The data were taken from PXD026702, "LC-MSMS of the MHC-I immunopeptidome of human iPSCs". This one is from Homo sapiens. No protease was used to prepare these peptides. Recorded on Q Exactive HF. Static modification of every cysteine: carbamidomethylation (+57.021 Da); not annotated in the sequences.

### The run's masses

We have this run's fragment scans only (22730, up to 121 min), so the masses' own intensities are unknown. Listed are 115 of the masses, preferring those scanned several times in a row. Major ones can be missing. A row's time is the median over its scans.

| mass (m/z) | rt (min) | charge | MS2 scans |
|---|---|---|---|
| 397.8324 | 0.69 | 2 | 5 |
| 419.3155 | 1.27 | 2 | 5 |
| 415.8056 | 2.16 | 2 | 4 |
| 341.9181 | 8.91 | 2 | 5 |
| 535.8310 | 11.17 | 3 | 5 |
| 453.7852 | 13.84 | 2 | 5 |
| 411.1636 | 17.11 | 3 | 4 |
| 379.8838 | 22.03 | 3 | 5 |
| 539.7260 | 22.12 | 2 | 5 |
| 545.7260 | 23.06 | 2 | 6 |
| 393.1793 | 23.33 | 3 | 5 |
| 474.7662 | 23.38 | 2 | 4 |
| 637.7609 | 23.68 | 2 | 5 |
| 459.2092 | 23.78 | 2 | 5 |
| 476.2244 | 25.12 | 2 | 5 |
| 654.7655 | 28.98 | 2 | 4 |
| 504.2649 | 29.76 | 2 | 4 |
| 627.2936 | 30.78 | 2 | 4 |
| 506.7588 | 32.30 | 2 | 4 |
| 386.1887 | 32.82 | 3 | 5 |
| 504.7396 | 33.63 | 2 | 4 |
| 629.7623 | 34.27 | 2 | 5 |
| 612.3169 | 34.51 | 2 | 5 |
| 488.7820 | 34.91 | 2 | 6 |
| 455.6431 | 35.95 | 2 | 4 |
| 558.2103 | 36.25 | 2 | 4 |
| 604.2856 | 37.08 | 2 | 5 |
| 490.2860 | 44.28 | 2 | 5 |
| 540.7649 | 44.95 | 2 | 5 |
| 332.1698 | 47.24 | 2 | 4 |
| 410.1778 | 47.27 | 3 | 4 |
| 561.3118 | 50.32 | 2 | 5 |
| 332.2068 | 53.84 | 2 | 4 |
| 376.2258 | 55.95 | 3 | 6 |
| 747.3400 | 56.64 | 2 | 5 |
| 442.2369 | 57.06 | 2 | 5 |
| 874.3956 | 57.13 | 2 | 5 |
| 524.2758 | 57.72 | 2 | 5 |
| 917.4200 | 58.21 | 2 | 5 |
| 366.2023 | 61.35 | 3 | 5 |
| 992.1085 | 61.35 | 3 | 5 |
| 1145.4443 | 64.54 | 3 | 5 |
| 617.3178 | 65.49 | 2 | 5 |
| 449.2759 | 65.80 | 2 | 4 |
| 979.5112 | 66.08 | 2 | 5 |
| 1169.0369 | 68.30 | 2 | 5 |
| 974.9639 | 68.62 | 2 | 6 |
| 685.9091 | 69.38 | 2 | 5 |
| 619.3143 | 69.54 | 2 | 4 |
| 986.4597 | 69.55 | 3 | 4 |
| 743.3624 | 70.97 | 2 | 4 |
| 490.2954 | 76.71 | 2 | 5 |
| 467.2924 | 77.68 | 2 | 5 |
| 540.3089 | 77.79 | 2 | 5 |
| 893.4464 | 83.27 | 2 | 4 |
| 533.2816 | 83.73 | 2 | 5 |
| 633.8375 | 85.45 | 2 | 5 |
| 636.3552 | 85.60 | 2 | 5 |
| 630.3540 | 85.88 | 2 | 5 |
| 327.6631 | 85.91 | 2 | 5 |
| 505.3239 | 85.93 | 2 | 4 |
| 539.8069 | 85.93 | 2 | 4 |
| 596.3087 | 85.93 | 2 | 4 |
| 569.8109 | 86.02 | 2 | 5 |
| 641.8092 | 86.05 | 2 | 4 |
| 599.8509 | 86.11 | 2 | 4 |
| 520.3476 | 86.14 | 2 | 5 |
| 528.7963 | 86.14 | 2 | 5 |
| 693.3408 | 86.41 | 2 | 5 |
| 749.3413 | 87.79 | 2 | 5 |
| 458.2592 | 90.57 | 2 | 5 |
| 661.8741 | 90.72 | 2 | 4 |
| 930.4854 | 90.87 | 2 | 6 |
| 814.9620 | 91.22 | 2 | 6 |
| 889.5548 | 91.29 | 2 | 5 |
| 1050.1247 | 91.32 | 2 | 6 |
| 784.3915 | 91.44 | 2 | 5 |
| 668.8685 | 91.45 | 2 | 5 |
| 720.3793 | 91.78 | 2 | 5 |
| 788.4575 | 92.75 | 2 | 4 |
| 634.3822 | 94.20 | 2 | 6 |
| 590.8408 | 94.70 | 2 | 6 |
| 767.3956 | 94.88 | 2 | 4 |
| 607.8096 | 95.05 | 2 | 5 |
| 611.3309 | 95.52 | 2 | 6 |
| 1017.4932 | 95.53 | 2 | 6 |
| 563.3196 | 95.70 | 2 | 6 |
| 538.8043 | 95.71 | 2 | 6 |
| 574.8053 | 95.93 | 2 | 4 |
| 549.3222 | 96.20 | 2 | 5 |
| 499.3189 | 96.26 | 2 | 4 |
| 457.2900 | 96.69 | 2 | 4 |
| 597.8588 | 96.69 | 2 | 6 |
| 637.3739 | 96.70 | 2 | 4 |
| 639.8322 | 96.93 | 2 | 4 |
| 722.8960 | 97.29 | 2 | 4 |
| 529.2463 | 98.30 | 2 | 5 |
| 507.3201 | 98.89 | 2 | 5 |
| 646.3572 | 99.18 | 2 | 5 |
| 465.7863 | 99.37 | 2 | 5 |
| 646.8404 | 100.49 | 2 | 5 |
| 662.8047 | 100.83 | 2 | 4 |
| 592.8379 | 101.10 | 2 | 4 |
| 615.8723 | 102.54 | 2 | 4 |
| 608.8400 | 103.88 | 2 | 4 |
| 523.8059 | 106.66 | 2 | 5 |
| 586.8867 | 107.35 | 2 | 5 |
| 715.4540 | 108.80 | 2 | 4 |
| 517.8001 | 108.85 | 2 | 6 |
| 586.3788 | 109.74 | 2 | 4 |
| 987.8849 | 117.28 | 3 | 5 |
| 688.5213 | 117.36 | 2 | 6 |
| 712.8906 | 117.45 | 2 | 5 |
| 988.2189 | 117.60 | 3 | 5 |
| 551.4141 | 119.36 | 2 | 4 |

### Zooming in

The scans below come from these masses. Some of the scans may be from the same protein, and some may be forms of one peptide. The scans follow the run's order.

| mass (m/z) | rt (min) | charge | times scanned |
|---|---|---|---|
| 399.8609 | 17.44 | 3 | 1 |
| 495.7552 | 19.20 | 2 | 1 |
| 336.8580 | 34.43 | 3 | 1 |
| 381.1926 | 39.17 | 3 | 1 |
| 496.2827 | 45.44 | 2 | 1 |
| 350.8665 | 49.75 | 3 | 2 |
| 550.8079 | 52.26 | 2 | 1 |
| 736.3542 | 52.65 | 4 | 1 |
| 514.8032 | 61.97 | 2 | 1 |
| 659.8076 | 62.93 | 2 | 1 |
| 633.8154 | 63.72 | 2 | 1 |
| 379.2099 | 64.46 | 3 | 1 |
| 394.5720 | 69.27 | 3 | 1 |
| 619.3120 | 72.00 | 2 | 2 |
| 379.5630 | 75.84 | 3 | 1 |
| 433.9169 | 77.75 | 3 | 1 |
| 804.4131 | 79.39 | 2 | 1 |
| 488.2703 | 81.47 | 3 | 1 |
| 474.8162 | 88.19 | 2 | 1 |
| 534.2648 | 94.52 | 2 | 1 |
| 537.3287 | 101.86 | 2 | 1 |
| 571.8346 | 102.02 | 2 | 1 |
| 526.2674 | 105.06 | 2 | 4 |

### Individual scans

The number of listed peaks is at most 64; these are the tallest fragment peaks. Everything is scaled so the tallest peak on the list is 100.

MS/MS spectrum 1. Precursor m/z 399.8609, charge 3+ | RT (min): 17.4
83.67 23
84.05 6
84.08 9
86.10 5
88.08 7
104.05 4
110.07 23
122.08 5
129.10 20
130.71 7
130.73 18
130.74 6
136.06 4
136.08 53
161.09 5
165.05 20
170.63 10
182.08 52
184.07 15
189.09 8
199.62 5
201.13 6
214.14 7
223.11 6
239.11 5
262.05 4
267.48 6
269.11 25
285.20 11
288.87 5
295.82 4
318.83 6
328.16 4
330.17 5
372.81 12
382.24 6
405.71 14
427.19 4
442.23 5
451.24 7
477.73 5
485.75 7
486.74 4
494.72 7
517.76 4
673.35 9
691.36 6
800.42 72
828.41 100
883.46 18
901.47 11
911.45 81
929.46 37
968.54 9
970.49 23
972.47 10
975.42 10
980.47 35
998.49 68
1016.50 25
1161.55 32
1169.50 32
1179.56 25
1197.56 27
Hits:
1) RKMSSTHTSY - 99%
Explained peaks:
imm. K-NH3: 84.08
imm. M: 104.05
imm. H: 110.07
imm. Y: 136.08
internal ST-CO: 161.09
y1: 182.08
internal ST: 189.09
b3-H2O^2: 199.62
internal TH: 239.11
y2: 269.11
b2: 285.20
b7-H2O^2: 405.71
internal STHT: 427.19
b6-H2O: 673.35
b6: 691.36
a7: 800.42
b7: 828.41
a8: 901.47
b8-H2O: 911.45
b8: 929.46
b9-H2O: 998.49
b9: 1016.50

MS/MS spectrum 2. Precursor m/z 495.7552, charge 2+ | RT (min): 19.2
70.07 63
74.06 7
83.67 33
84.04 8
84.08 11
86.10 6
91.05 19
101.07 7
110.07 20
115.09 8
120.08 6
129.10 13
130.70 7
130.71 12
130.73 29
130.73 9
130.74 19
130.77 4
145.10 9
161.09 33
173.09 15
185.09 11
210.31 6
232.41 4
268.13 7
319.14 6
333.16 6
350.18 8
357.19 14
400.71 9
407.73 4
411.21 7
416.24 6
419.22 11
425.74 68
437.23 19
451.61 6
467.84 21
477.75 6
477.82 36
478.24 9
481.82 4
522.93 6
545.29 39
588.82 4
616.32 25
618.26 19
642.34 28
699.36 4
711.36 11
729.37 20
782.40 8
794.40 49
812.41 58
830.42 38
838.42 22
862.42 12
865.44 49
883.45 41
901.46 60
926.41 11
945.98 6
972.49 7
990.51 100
Hits:
1) RKMEPSTAA - 99%
Explained peaks:
imm. P: 70.07
imm. T: 74.06
imm. E-H2O: 84.04
imm. K-NH3: 84.08
y2: 161.09
b3: 416.24
b4: 545.29
b5: 642.34
b6-H2O: 711.36
b6: 729.37
b7-H2O: 812.41
b7: 830.42
b8-H2O: 883.45
b8: 901.46
precursor: 990.51

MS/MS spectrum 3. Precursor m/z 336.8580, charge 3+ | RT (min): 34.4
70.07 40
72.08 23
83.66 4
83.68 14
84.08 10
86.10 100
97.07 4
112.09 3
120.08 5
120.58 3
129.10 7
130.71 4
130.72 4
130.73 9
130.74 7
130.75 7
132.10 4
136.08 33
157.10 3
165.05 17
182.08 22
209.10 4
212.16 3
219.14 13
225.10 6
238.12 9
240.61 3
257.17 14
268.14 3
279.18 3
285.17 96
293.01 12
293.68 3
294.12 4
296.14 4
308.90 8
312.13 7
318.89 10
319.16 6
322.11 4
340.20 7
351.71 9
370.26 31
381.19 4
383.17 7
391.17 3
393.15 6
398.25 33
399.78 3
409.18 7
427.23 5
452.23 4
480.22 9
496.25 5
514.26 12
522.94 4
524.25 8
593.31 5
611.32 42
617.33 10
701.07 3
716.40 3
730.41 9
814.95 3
Hits:
1) RQLPSSHAL - 99%
Explained peaks:
imm. P: 70.07
imm. L/I: 86.10
imm. R-NH3: 112.09
y1: 132.10
internal HA: 209.10
internal SH: 225.10
a2: 257.17
b2-NH3: 268.14
b2: 285.17
internal SSH-H2O: 294.12
internal SHA: 296.14
internal SSH: 312.13
y3: 340.20
a3: 370.26
internal SSHA: 383.17
b3: 398.25
internal PSSH: 409.18
y4: 427.23
internal PSSHA: 480.22
y5-H2O: 496.25
y5: 514.26
y6-H2O: 593.31
y6: 611.32

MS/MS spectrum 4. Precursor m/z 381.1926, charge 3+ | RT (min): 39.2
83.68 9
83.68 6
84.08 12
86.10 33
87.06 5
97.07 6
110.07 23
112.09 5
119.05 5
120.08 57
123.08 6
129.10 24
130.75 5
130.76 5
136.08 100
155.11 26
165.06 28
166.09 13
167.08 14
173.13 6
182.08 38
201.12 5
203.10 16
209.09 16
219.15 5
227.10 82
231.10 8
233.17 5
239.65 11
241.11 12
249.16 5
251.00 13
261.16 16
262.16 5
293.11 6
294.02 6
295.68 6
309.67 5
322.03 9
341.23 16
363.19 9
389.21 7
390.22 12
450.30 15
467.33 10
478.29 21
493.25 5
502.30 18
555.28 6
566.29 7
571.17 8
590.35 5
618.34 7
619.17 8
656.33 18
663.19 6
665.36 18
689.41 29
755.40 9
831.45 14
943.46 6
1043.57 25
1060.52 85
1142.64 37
Hits:
1) RKGEFVNEY - 90%
Explained peaks:
imm. K-NH3: 84.08
imm. N: 87.06
imm. R-NH3: 112.09
imm. F: 120.08
imm. Y: 136.08
y1: 182.08
y2-H2O: 293.11
b5^2: 309.67
a5: 590.35
b5: 618.34
b7: 831.45
b8-NH3: 943.46
Likely also present: RLAHYIDRV, 3+, precursor 381.55. Ions: b3 341.23, y3 389.21, b4 478.29, y4 502.30, y5 665.36

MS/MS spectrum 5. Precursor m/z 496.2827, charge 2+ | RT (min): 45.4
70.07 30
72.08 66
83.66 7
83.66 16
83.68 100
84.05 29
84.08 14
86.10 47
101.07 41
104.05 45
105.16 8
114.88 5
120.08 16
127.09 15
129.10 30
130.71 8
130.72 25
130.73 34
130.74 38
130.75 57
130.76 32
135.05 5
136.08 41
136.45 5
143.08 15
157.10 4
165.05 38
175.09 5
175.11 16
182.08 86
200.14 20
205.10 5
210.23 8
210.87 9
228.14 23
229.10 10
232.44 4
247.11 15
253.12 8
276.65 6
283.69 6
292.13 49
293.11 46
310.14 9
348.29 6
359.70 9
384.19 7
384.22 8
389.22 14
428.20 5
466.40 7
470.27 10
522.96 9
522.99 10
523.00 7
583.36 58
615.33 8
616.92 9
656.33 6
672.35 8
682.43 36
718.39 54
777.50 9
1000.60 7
Hits:
1) AKAQALVQY - 99%
Explained peaks:
imm. V: 72.08
imm. Q-NH3: 84.05
imm. K-NH3: 84.08
imm. L/I: 86.10
imm. Q: 101.07
imm. Y: 136.08
y1: 182.08
b2: 200.14
y2-H2O: 292.13
y2-NH3: 293.11
y2: 310.14
internal AQAL: 384.22
b5: 470.27
b6: 583.36
b7: 682.43

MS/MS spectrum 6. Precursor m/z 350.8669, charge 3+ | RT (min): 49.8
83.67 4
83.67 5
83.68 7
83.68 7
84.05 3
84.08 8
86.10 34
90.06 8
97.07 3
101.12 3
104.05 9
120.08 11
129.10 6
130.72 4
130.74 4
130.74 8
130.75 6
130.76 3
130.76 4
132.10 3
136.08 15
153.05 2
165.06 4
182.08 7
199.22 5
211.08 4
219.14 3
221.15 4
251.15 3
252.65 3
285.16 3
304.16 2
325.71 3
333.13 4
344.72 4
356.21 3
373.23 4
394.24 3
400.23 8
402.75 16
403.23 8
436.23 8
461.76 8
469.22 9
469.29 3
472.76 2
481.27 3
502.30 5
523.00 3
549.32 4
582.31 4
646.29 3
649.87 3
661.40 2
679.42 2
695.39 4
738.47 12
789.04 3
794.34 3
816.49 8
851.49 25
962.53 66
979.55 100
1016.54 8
Hits:
1) AQRLIRMY - 99%
Explained peaks:
imm. Q-NH3: 84.05
imm. L/I: 86.10
imm. M: 104.05
imm. Y: 136.08
y1: 182.08
b3: 356.21
y3: 469.22
b4: 469.29
y4: 582.31
y5: 695.39
b6: 738.47
y6: 851.49
y7-NH3: 962.53
y7: 979.55

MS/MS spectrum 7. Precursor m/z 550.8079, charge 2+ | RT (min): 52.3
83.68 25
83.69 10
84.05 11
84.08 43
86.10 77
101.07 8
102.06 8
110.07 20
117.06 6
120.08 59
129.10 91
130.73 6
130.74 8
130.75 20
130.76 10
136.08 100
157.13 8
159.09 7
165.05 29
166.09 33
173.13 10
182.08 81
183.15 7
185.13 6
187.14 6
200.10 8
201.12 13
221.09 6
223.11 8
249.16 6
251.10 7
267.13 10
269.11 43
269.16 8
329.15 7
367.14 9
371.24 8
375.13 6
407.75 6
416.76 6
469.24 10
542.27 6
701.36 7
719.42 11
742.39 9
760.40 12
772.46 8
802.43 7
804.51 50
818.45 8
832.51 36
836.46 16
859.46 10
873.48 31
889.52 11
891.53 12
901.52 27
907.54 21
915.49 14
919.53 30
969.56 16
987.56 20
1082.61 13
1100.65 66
Hits:
1) GKLRYTLSY - 98%
Explained peaks:
imm. K-NH3: 84.08
imm. L/I: 86.10
imm. Y: 136.08
y1: 182.08
y2-H2O: 251.10
y2: 269.11
b7-H2O^2: 407.75
b7^2: 416.76
b6: 719.42
a7: 804.51
b7: 832.51
b8-H2O: 901.52
y7: 915.49
b8: 919.53

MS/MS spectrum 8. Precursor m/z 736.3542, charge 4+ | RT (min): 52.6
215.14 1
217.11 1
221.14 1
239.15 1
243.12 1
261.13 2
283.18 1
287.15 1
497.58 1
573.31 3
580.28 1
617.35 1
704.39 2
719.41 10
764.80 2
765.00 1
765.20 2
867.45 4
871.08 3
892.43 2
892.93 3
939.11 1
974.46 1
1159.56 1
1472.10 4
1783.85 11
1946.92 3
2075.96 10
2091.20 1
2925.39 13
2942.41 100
Hits:
1) ERETPPRFAQHGTFEYEYSQRWK - 60%
Explained peaks:
y8^2: 580.28
y4: 617.35
y5: 704.39
y6: 867.45
b15^2: 892.43
y8: 1159.56
b15: 1783.85
b16: 1946.92
b17: 2075.96
precursor: 2942.41

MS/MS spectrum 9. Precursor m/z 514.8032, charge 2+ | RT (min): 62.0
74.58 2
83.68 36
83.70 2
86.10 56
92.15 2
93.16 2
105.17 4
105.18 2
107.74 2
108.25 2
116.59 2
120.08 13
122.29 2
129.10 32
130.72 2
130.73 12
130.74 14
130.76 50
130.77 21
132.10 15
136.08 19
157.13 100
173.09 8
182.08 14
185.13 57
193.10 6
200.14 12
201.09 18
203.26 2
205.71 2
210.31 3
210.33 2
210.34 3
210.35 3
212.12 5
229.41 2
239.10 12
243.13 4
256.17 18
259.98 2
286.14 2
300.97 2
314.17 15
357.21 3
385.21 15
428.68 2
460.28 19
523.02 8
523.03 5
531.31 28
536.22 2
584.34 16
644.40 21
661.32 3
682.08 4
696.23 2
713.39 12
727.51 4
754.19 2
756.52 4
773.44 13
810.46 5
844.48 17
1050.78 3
Hits:
1) ALAEIAKAEL - 99%
Explained peaks:
imm. L/I: 86.10
y1: 132.10
a2: 157.13
internal AE-CO: 173.09
b2: 185.13
internal AK: 200.14
internal AE: 201.09
y2-H2O: 243.13
b3: 256.17
y3-H2O: 314.17
a4: 357.21
b4: 385.21
y4: 460.28
y5: 531.31
y6: 644.40
y7: 773.44
y8: 844.48

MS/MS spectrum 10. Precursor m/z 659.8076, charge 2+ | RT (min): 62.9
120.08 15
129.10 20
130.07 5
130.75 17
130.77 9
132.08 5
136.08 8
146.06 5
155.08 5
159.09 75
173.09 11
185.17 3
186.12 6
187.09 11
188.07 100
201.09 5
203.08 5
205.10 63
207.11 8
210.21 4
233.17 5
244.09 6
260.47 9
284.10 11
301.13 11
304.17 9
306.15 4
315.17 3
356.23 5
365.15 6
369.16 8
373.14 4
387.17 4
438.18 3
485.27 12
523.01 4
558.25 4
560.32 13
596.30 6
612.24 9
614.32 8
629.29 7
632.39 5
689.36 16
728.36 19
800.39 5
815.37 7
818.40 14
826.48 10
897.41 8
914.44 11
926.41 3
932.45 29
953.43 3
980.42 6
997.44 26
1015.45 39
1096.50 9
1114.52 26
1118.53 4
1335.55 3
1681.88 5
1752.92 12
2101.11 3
Hits:
1) EAWNEEGKAVW - 99%
Explained peaks:
imm. W: 159.09
a2: 173.09
internal GK: 186.12
y1-H2O: 187.09
b2: 201.09
y1: 205.10
internal NE: 244.09
internal WN: 301.13
y2: 304.17
internal EGK: 315.17
internal GKAV: 356.23
b3-H2O: 369.16
internal NEE: 373.14
b3: 387.17
y5: 560.32
b5-H2O: 612.24
y6: 689.36
y7-H2O: 800.39
y7: 818.40
y8-H2O: 914.44
b8-H2O: 926.41
y8: 932.45
b9-H2O: 997.44
b9: 1015.45
b10-H2O: 1096.50
b10: 1114.52
y9: 1118.53

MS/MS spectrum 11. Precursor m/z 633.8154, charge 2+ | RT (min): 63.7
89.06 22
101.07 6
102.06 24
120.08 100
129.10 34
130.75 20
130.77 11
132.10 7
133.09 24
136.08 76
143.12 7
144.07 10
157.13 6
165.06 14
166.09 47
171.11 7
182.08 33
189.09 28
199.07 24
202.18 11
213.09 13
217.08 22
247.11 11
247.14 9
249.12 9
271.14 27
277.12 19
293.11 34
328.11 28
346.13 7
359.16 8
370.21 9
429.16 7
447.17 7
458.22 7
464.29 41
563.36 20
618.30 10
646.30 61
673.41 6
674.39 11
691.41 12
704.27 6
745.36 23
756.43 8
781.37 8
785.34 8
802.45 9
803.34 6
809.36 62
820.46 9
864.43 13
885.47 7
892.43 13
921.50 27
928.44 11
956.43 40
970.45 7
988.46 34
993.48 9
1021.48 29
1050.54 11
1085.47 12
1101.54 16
Hits:
1) DTETEQVKGLF - 99%
Explained peaks:
imm. Q: 101.07
imm. E: 102.06
imm. F: 120.08
y1: 166.09
a2: 189.09
b2-H2O: 199.07
b2: 217.08
b3-H2O: 328.11
b3: 346.13
internal TEQ: 359.16
b4-H2O: 429.16
b4: 447.17
internal TEQV: 458.22
y4: 464.29
y5: 563.36
y6-NH3: 674.39
y6: 691.41
b6: 704.27
b7-H2O: 785.34
y7-H2O: 802.45
b7: 803.34
y7: 820.46
y8: 921.50
b9-H2O: 970.45
b9: 988.46
y9: 1050.54
b10: 1101.54

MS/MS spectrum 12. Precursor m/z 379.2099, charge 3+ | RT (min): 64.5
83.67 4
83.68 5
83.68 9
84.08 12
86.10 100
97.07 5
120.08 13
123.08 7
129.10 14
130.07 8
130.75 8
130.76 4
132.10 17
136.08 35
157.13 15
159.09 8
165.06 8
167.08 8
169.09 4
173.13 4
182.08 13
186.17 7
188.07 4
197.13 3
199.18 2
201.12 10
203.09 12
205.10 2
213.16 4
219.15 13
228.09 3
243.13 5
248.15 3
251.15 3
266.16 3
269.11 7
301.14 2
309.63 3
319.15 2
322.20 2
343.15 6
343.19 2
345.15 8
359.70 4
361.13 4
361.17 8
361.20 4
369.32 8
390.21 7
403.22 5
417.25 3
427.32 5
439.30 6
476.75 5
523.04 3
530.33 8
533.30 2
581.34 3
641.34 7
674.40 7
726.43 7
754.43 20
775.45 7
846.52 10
Hits:
1) KHFEVLISY - 99%
Explained peaks:
imm. K-NH3: 84.08
imm. L/I: 86.10
imm. F: 120.08
imm. Y: 136.08
y1: 182.08
b2-H2O: 248.15
b2: 266.16
y2: 269.11
b5: 641.34
a6: 726.43
b6: 754.43

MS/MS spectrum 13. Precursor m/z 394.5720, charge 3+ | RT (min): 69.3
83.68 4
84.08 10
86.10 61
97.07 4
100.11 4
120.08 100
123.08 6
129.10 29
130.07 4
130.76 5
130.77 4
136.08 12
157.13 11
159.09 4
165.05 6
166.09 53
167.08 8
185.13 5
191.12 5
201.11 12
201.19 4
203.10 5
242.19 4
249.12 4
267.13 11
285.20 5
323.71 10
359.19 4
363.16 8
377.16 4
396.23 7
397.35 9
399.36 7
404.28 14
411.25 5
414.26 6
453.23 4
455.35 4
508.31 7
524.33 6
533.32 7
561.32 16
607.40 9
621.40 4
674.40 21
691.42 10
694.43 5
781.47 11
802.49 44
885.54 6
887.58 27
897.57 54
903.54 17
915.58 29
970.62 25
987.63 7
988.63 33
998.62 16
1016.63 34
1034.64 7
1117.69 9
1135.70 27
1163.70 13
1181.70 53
Hits:
1) RKFEIKITF - 99%
Explained peaks:
imm. K-NH3: 84.08
imm. L/I: 86.10
imm. F: 120.08
y1: 166.09
internal IK: 242.19
y2-H2O: 249.12
y2: 267.13
b2: 285.20
a3: 404.28
b3-H2O: 414.26
y4: 508.31
a4: 533.32
b4: 561.32
y5: 621.40
b5: 674.40
b6: 802.49
a7: 887.58
b7-H2O: 897.57
b7: 915.58
a8: 988.63
b8-H2O: 998.62
b8: 1016.63
precursor: 1181.70

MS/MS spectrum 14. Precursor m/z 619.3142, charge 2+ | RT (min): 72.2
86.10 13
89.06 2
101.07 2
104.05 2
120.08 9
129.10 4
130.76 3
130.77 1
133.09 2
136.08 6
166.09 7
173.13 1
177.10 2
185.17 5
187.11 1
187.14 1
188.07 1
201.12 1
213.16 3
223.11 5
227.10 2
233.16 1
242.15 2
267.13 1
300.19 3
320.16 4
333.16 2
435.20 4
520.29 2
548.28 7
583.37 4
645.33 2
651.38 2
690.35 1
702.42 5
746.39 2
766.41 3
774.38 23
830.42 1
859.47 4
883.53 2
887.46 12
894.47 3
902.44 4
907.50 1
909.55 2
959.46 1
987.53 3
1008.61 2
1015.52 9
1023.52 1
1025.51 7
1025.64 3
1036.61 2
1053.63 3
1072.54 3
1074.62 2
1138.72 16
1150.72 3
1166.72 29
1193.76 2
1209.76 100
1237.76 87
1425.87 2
Hits:
1) YRDIPELQGF - 99%
Explained peaks:
imm. L/I: 86.10
imm. Q: 101.07
imm. F: 120.08
imm. Y: 136.08
y1: 166.09
y2: 223.11
y3-H2O: 333.16
b3: 435.20
a4: 520.29
b4: 548.28
b5: 645.33
y6: 690.35
a6: 746.39
b6: 774.38
a7: 859.47
b7: 887.46
a8: 987.53
b8: 1015.52
b9: 1072.54
Likely also present: VLMQDSRLYL, 2+, precursor 619.33. Ions: b2 213.16, y5 651.38, y6 766.41, b7 830.42, y7 894.47, y8 1025.51

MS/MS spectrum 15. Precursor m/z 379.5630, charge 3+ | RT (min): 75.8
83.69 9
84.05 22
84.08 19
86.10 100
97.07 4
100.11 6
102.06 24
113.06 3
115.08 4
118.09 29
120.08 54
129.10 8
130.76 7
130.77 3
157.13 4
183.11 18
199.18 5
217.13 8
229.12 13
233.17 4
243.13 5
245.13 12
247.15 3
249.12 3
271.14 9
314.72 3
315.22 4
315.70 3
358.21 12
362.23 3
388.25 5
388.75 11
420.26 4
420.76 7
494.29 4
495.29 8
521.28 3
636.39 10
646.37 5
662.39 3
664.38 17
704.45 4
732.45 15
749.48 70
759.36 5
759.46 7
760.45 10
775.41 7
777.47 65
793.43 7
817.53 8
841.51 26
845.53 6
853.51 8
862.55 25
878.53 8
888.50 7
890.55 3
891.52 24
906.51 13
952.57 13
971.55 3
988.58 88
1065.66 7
Hits:
1) KKYPFILEV - 99%
Explained peaks:
imm. E-H2O: 84.05
imm. K-NH3: 84.08
imm. L/I: 86.10
imm. E: 102.06
y1: 118.09
imm. F: 120.08
b2^2: 129.10
y2-H2O: 229.12
internal PFI: 358.21
b3: 420.26
internal YPFI: 521.28
a5: 636.39
b5-H2O: 646.37
b5: 664.38
a6: 749.48
b6-H2O: 759.46
b6-NH3: 760.45
b6: 777.47
a7: 862.55
b7: 890.55

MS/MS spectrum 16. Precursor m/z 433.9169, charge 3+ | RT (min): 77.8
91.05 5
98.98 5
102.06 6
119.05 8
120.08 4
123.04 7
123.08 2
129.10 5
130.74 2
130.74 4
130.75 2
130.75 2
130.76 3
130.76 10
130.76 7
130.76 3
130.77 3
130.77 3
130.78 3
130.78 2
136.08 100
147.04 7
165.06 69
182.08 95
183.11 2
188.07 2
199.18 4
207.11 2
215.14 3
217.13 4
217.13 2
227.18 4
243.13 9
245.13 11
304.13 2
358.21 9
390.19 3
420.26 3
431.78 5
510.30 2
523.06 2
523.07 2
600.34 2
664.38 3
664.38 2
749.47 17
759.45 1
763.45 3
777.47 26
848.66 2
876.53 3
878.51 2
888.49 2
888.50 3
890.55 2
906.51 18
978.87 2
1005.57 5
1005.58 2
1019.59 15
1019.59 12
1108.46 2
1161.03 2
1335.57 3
Relative to scan 15, this peptide measures about 163.06 Da heavier. The peaks in common include scan 15's b2^2, b3, b5, b6 and b7.
Hits:
1) KKYPFILEVY - 99%
Explained peaks:
imm. E: 102.06
imm. F: 120.08
b2^2: 129.10
imm. Y: 136.08
y1: 182.08
internal IL-CO: 199.18
internal LE-CO: 215.14
internal PF-CO: 217.13
internal IL: 227.18
internal LE: 243.13
internal PF: 245.13
internal PFI: 358.21
b3: 420.26
b8^2: 510.30
internal PFILE: 600.34
b5: 664.38
a6: 749.47
b6-H2O: 759.45
b6: 777.47
b7: 890.55
b8: 1019.59

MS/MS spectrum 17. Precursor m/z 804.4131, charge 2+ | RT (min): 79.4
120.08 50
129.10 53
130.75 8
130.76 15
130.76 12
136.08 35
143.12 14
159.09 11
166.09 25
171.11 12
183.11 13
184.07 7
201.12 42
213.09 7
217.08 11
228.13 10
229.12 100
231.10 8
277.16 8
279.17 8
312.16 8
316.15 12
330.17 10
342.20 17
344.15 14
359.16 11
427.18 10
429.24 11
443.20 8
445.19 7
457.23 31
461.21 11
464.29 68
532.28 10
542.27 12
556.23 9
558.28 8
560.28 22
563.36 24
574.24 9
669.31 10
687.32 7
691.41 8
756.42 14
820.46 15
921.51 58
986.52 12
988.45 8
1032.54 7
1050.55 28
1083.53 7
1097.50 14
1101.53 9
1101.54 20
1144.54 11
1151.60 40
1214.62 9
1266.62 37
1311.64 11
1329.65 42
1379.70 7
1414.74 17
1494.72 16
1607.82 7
Compared with scan 11, the neutral mass is about 341.20 Da heavier. Shared peaks include that scan's y1, y4, y5, y6, y7, y8 and y9. Shifted by that mass: scan 11's b2 to 558.28 (b5 here), b3 to 687.32 (b6 here), b7 to 1144.54 (b10 here), b9 to 1329.65 (b12 here).
Hits:
1) IDLDTETEQVKGLF - 99%
Explained peaks:
imm. F: 120.08
internal GL-CO: 143.12
y1: 166.09
internal GL: 171.11
a2: 201.12
internal TE-H2O: 213.09
internal DT: 217.08
internal QV: 228.13
b2: 229.12
internal TE: 231.10
y2: 279.17
internal LDT-H2O: 312.16
internal LDT: 330.17
b3: 342.20
internal DLD: 344.15
internal TEQ: 359.16
a4: 429.24
internal DLDT: 445.19
b4: 457.23
y4: 464.29
b5: 558.28
y5: 563.36
b6-H2O: 669.31
b6: 687.32
y6: 691.41
y7: 820.46
y8: 921.51
y9-H2O: 1032.54
y9: 1050.55
b10: 1144.54
y10: 1151.60
y11: 1266.62
b12-H2O: 1311.64
b12: 1329.65
y12: 1379.70
y13: 1494.72
precursor: 1607.82

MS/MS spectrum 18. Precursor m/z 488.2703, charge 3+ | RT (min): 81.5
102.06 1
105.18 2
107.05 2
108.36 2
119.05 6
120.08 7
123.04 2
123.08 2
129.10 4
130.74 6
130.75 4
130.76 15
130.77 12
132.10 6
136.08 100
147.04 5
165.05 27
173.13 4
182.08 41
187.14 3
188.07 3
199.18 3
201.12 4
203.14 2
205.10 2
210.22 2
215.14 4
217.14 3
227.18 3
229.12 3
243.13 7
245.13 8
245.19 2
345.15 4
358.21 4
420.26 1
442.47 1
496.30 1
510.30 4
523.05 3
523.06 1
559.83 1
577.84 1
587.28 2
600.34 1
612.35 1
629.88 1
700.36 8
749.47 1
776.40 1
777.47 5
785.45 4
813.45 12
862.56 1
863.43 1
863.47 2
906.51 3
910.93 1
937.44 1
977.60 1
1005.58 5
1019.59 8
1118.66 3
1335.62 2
Compared with scan 16, this peptide measures about 163.06 Da heavier. Shared peaks include that scan's b2^2, b3, b6, b8, b8^2 and y1.
Hits:
1) KKYPFILEVYY - 99%
Explained peaks:
imm. E: 102.06
imm. F: 120.08
b2^2: 129.10
imm. Y: 136.08
y1: 182.08
internal IL-CO: 199.18
internal EV-CO: 201.12
internal LE-CO: 215.14
internal PF-CO: 217.14
internal IL: 227.18
internal EV: 229.12
internal LE: 243.13
internal PF: 245.13
y2: 345.15
internal PFI: 358.21
b3: 420.26
b8^2: 510.30
b9^2: 559.83
internal PFILE: 600.34
a6: 749.47
b6: 777.47
b8: 1019.59
b9: 1118.66

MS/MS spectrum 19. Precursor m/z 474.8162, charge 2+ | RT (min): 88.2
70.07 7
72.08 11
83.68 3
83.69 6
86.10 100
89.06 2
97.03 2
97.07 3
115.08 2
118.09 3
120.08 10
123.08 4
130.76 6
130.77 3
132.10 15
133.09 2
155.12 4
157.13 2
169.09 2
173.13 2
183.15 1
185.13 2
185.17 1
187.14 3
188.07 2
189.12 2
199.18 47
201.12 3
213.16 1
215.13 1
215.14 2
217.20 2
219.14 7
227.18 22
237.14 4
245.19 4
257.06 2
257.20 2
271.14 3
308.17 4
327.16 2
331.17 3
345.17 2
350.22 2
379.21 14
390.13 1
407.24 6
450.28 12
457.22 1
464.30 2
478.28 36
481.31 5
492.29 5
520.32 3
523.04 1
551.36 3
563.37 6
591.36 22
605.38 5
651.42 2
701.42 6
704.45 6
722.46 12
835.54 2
Hits:
1) LLAGLHVLL - 85%
2) LLLQHVLL - 15%
Explained peaks (top candidate):
imm. V: 72.08
imm. L/I: 86.10
y1: 132.10
internal LA-CO: 157.13
internal LA: 185.13
internal VL-CO: 185.17
a2: 199.18
internal VL: 213.16
b2: 227.18
internal HV: 237.14
y2: 245.19
internal GLH: 308.17
internal LHV: 350.22
internal AGLH: 379.21
internal GLHV: 407.24
y4: 481.31
b6: 605.38
y6: 651.42
b7: 704.45
y7: 722.46
y8: 835.54

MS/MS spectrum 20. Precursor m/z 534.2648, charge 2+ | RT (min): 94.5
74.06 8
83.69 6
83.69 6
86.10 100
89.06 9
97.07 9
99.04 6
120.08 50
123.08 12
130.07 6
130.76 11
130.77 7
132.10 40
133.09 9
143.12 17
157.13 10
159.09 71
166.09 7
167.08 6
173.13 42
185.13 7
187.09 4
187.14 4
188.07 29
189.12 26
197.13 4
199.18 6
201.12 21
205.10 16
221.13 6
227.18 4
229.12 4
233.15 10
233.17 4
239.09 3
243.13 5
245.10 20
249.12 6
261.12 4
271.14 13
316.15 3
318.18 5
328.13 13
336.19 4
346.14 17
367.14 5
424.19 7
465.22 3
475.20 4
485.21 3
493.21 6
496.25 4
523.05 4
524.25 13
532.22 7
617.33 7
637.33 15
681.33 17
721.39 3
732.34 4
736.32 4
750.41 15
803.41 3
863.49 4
Hits:
1) SLWPM[+15.9949]TFGL - 99%
Explained peaks:
imm. T: 74.06
imm. L/I: 86.10
imm. F: 120.08
y1: 132.10
imm. W: 159.09
a2: 173.13
y2: 189.12
b2: 201.12
internal FG: 205.10
internal TF-CO: 221.13
internal PM[+15.9949]: 245.10
internal TF: 249.12
y3-H2O: 318.18
internal PM[+15.9949]T-H2O: 328.13
y3: 336.19
internal PM[+15.9949]T: 346.14
internal PM[+15.9949]TF: 493.21
internal WPM[+15.9949]T: 532.22
y6-CH4SO: 617.33
y6: 681.33
b6: 732.34
y7-CH4SO: 803.41

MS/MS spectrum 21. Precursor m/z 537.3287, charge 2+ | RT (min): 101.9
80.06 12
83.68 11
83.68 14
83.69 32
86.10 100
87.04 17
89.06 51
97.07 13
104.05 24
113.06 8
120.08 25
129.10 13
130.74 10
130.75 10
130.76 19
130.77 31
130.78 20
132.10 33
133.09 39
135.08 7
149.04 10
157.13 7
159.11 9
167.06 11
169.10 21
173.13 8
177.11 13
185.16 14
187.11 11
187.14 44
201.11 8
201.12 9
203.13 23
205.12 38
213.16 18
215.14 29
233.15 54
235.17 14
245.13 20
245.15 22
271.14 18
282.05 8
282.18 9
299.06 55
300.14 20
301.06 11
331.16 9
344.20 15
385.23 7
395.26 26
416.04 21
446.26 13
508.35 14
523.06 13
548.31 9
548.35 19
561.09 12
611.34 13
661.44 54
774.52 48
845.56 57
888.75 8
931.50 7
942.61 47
Hits:
1) MPAILLLRF - 99%
Explained peaks:
imm. L/I: 86.10
imm. M: 104.05
imm. F: 120.08
a2: 201.11
internal PAI: 282.18
b3: 300.14
internal PAIL: 395.26
internal PAILL: 508.35
y4: 548.35
y5: 661.44
y6: 774.52
y7: 845.56
y8: 942.61

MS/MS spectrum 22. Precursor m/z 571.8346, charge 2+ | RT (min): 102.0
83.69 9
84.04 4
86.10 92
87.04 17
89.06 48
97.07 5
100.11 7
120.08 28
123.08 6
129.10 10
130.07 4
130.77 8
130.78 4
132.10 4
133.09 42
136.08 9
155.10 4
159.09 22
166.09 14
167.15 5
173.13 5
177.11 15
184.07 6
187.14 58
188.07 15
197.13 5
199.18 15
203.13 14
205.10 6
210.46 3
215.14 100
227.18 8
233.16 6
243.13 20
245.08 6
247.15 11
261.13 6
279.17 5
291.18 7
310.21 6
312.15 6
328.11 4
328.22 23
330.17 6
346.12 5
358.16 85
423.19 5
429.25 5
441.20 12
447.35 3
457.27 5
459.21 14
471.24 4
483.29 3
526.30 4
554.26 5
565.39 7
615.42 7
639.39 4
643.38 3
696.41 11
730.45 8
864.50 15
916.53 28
Hits:
1) FPAPILGPALF - 99%
Explained peaks:
imm. L/I: 86.10
imm. F: 120.08
y1: 166.09
y2: 279.17
y4-H2O: 429.25
b5: 526.30
b6: 639.39
b7: 696.41
y7: 730.45
b9: 864.50

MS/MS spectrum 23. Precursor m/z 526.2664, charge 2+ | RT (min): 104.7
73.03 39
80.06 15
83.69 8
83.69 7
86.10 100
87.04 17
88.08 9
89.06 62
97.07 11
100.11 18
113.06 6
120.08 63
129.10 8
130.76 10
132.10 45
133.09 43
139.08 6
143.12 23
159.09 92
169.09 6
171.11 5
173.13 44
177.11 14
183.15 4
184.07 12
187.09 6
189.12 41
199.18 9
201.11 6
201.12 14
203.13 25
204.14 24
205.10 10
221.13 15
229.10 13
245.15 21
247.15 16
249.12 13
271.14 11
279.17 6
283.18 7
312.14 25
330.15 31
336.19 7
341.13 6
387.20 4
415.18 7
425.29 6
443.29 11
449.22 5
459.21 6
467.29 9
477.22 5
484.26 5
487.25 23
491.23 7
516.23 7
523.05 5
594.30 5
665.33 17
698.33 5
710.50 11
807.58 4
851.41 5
Relative to scan 20, this peptide measures about 16.00 Da lighter. Shared peaks include scan 20's b2, y1, y2 and y3. Moved by the same mass: that scan's y6 to 665.33.
Hits:
1) SLWPMTFGL - 99%
Explained peaks:
imm. L/I: 86.10
imm. F: 120.08
y1: 132.10
imm. W: 159.09
y2-H2O: 171.11
a2: 173.13
y2: 189.12
b2: 201.12
internal PMT-H2O: 312.14
internal PMT: 330.15
y3: 336.19
b3: 387.20
internal WPM: 415.18
internal PMTF: 477.22
b4: 484.26
internal WPMT: 516.23
y6: 665.33
b6-H2O: 698.33
y7: 851.41

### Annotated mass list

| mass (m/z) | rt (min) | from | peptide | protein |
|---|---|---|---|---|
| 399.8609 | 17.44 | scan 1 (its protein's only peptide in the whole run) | RKMSSTHTSY | WWC3 (rests on one peptide) |
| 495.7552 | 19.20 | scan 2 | RKMEPSTAA | DDOST |
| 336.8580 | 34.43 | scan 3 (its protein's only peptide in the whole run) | RQLPSSHAL | SLC35F5 (rests on one peptide) |
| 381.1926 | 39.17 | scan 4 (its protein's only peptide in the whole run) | RKGEFVNEY | NSD2 (rests on one peptide) |
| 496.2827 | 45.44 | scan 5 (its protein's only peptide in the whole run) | AKAQALVQY | LAMTOR2 (rests on one peptide) |
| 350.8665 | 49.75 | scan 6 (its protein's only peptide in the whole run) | AQRLIRMY | GPATCH3 (rests on one peptide) |
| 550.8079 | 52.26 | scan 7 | GKLRYTLSY | HSPG2 |
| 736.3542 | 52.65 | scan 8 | ERETPPRFAQHGTFEYEYSQRWK (uncertain) | SFPQ, if the peptide is right |
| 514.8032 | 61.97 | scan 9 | ALAEIAKAEL | SFPQ |
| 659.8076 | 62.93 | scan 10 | EAWNEEGKAVW | AACS |
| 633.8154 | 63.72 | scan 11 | DTETEQVKGLF | MTHFD1L |
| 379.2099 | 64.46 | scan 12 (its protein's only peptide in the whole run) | KHFEVLISY | KIF18B (rests on one peptide) |
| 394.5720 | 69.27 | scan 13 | RKFEIKITF | HSPG2 |
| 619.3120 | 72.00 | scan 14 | YRDIPELQGF | AACS |
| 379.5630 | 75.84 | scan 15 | KKYPFILEV | CEBPZOS |
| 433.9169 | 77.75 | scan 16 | KKYPFILEVY | CEBPZOS |
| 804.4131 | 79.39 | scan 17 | IDLDTETEQVKGLF | MTHFD1L |
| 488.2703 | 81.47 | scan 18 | KKYPFILEVYY | CEBPZOS |
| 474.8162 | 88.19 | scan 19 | LLAGLHVLL | UBR2 |
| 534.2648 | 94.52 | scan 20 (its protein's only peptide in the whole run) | SLWPM[+15.9949]TFGL | NDUFS7 (rests on one peptide) |
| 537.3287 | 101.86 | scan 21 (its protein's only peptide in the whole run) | MPAILLLRF | HSD17B7 (rests on one peptide) |
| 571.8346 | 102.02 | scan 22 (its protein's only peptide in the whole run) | FPAPILGPALF | ZNF385C (rests on one peptide) |
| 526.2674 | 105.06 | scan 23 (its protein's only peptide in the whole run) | SLWPMTFGL | NDUFS7 (rests on one peptide) |

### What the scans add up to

- Scans 7 and 13: 2 peptides of Basement membrane-specific heparan sulfate proteoglycan core protein (HSPG2, P98160). These scans cover residues 1413-1421 and 3684-3692 of its 4391 residues.
- Scans 10 and 14: 2 peptides of Acetoacetyl-CoA synthetase (AACS, Q86V21). These scans cover residues 469-479 and 663-672 of its 672 residues.
- Scans 11 and 17: 2 peptides of Monofunctional C1-tetrahydrofolate synthase, mitochondrial (MTHFD1L, Q6UB35). These scans cover residues 965-978 of its 978 residues.
- Scans 15, 16 and 18: 3 peptides of Protein CEBPZOS (CEBPZOS, A8MTT3). These scans cover residues 46-56 of its 80 residues.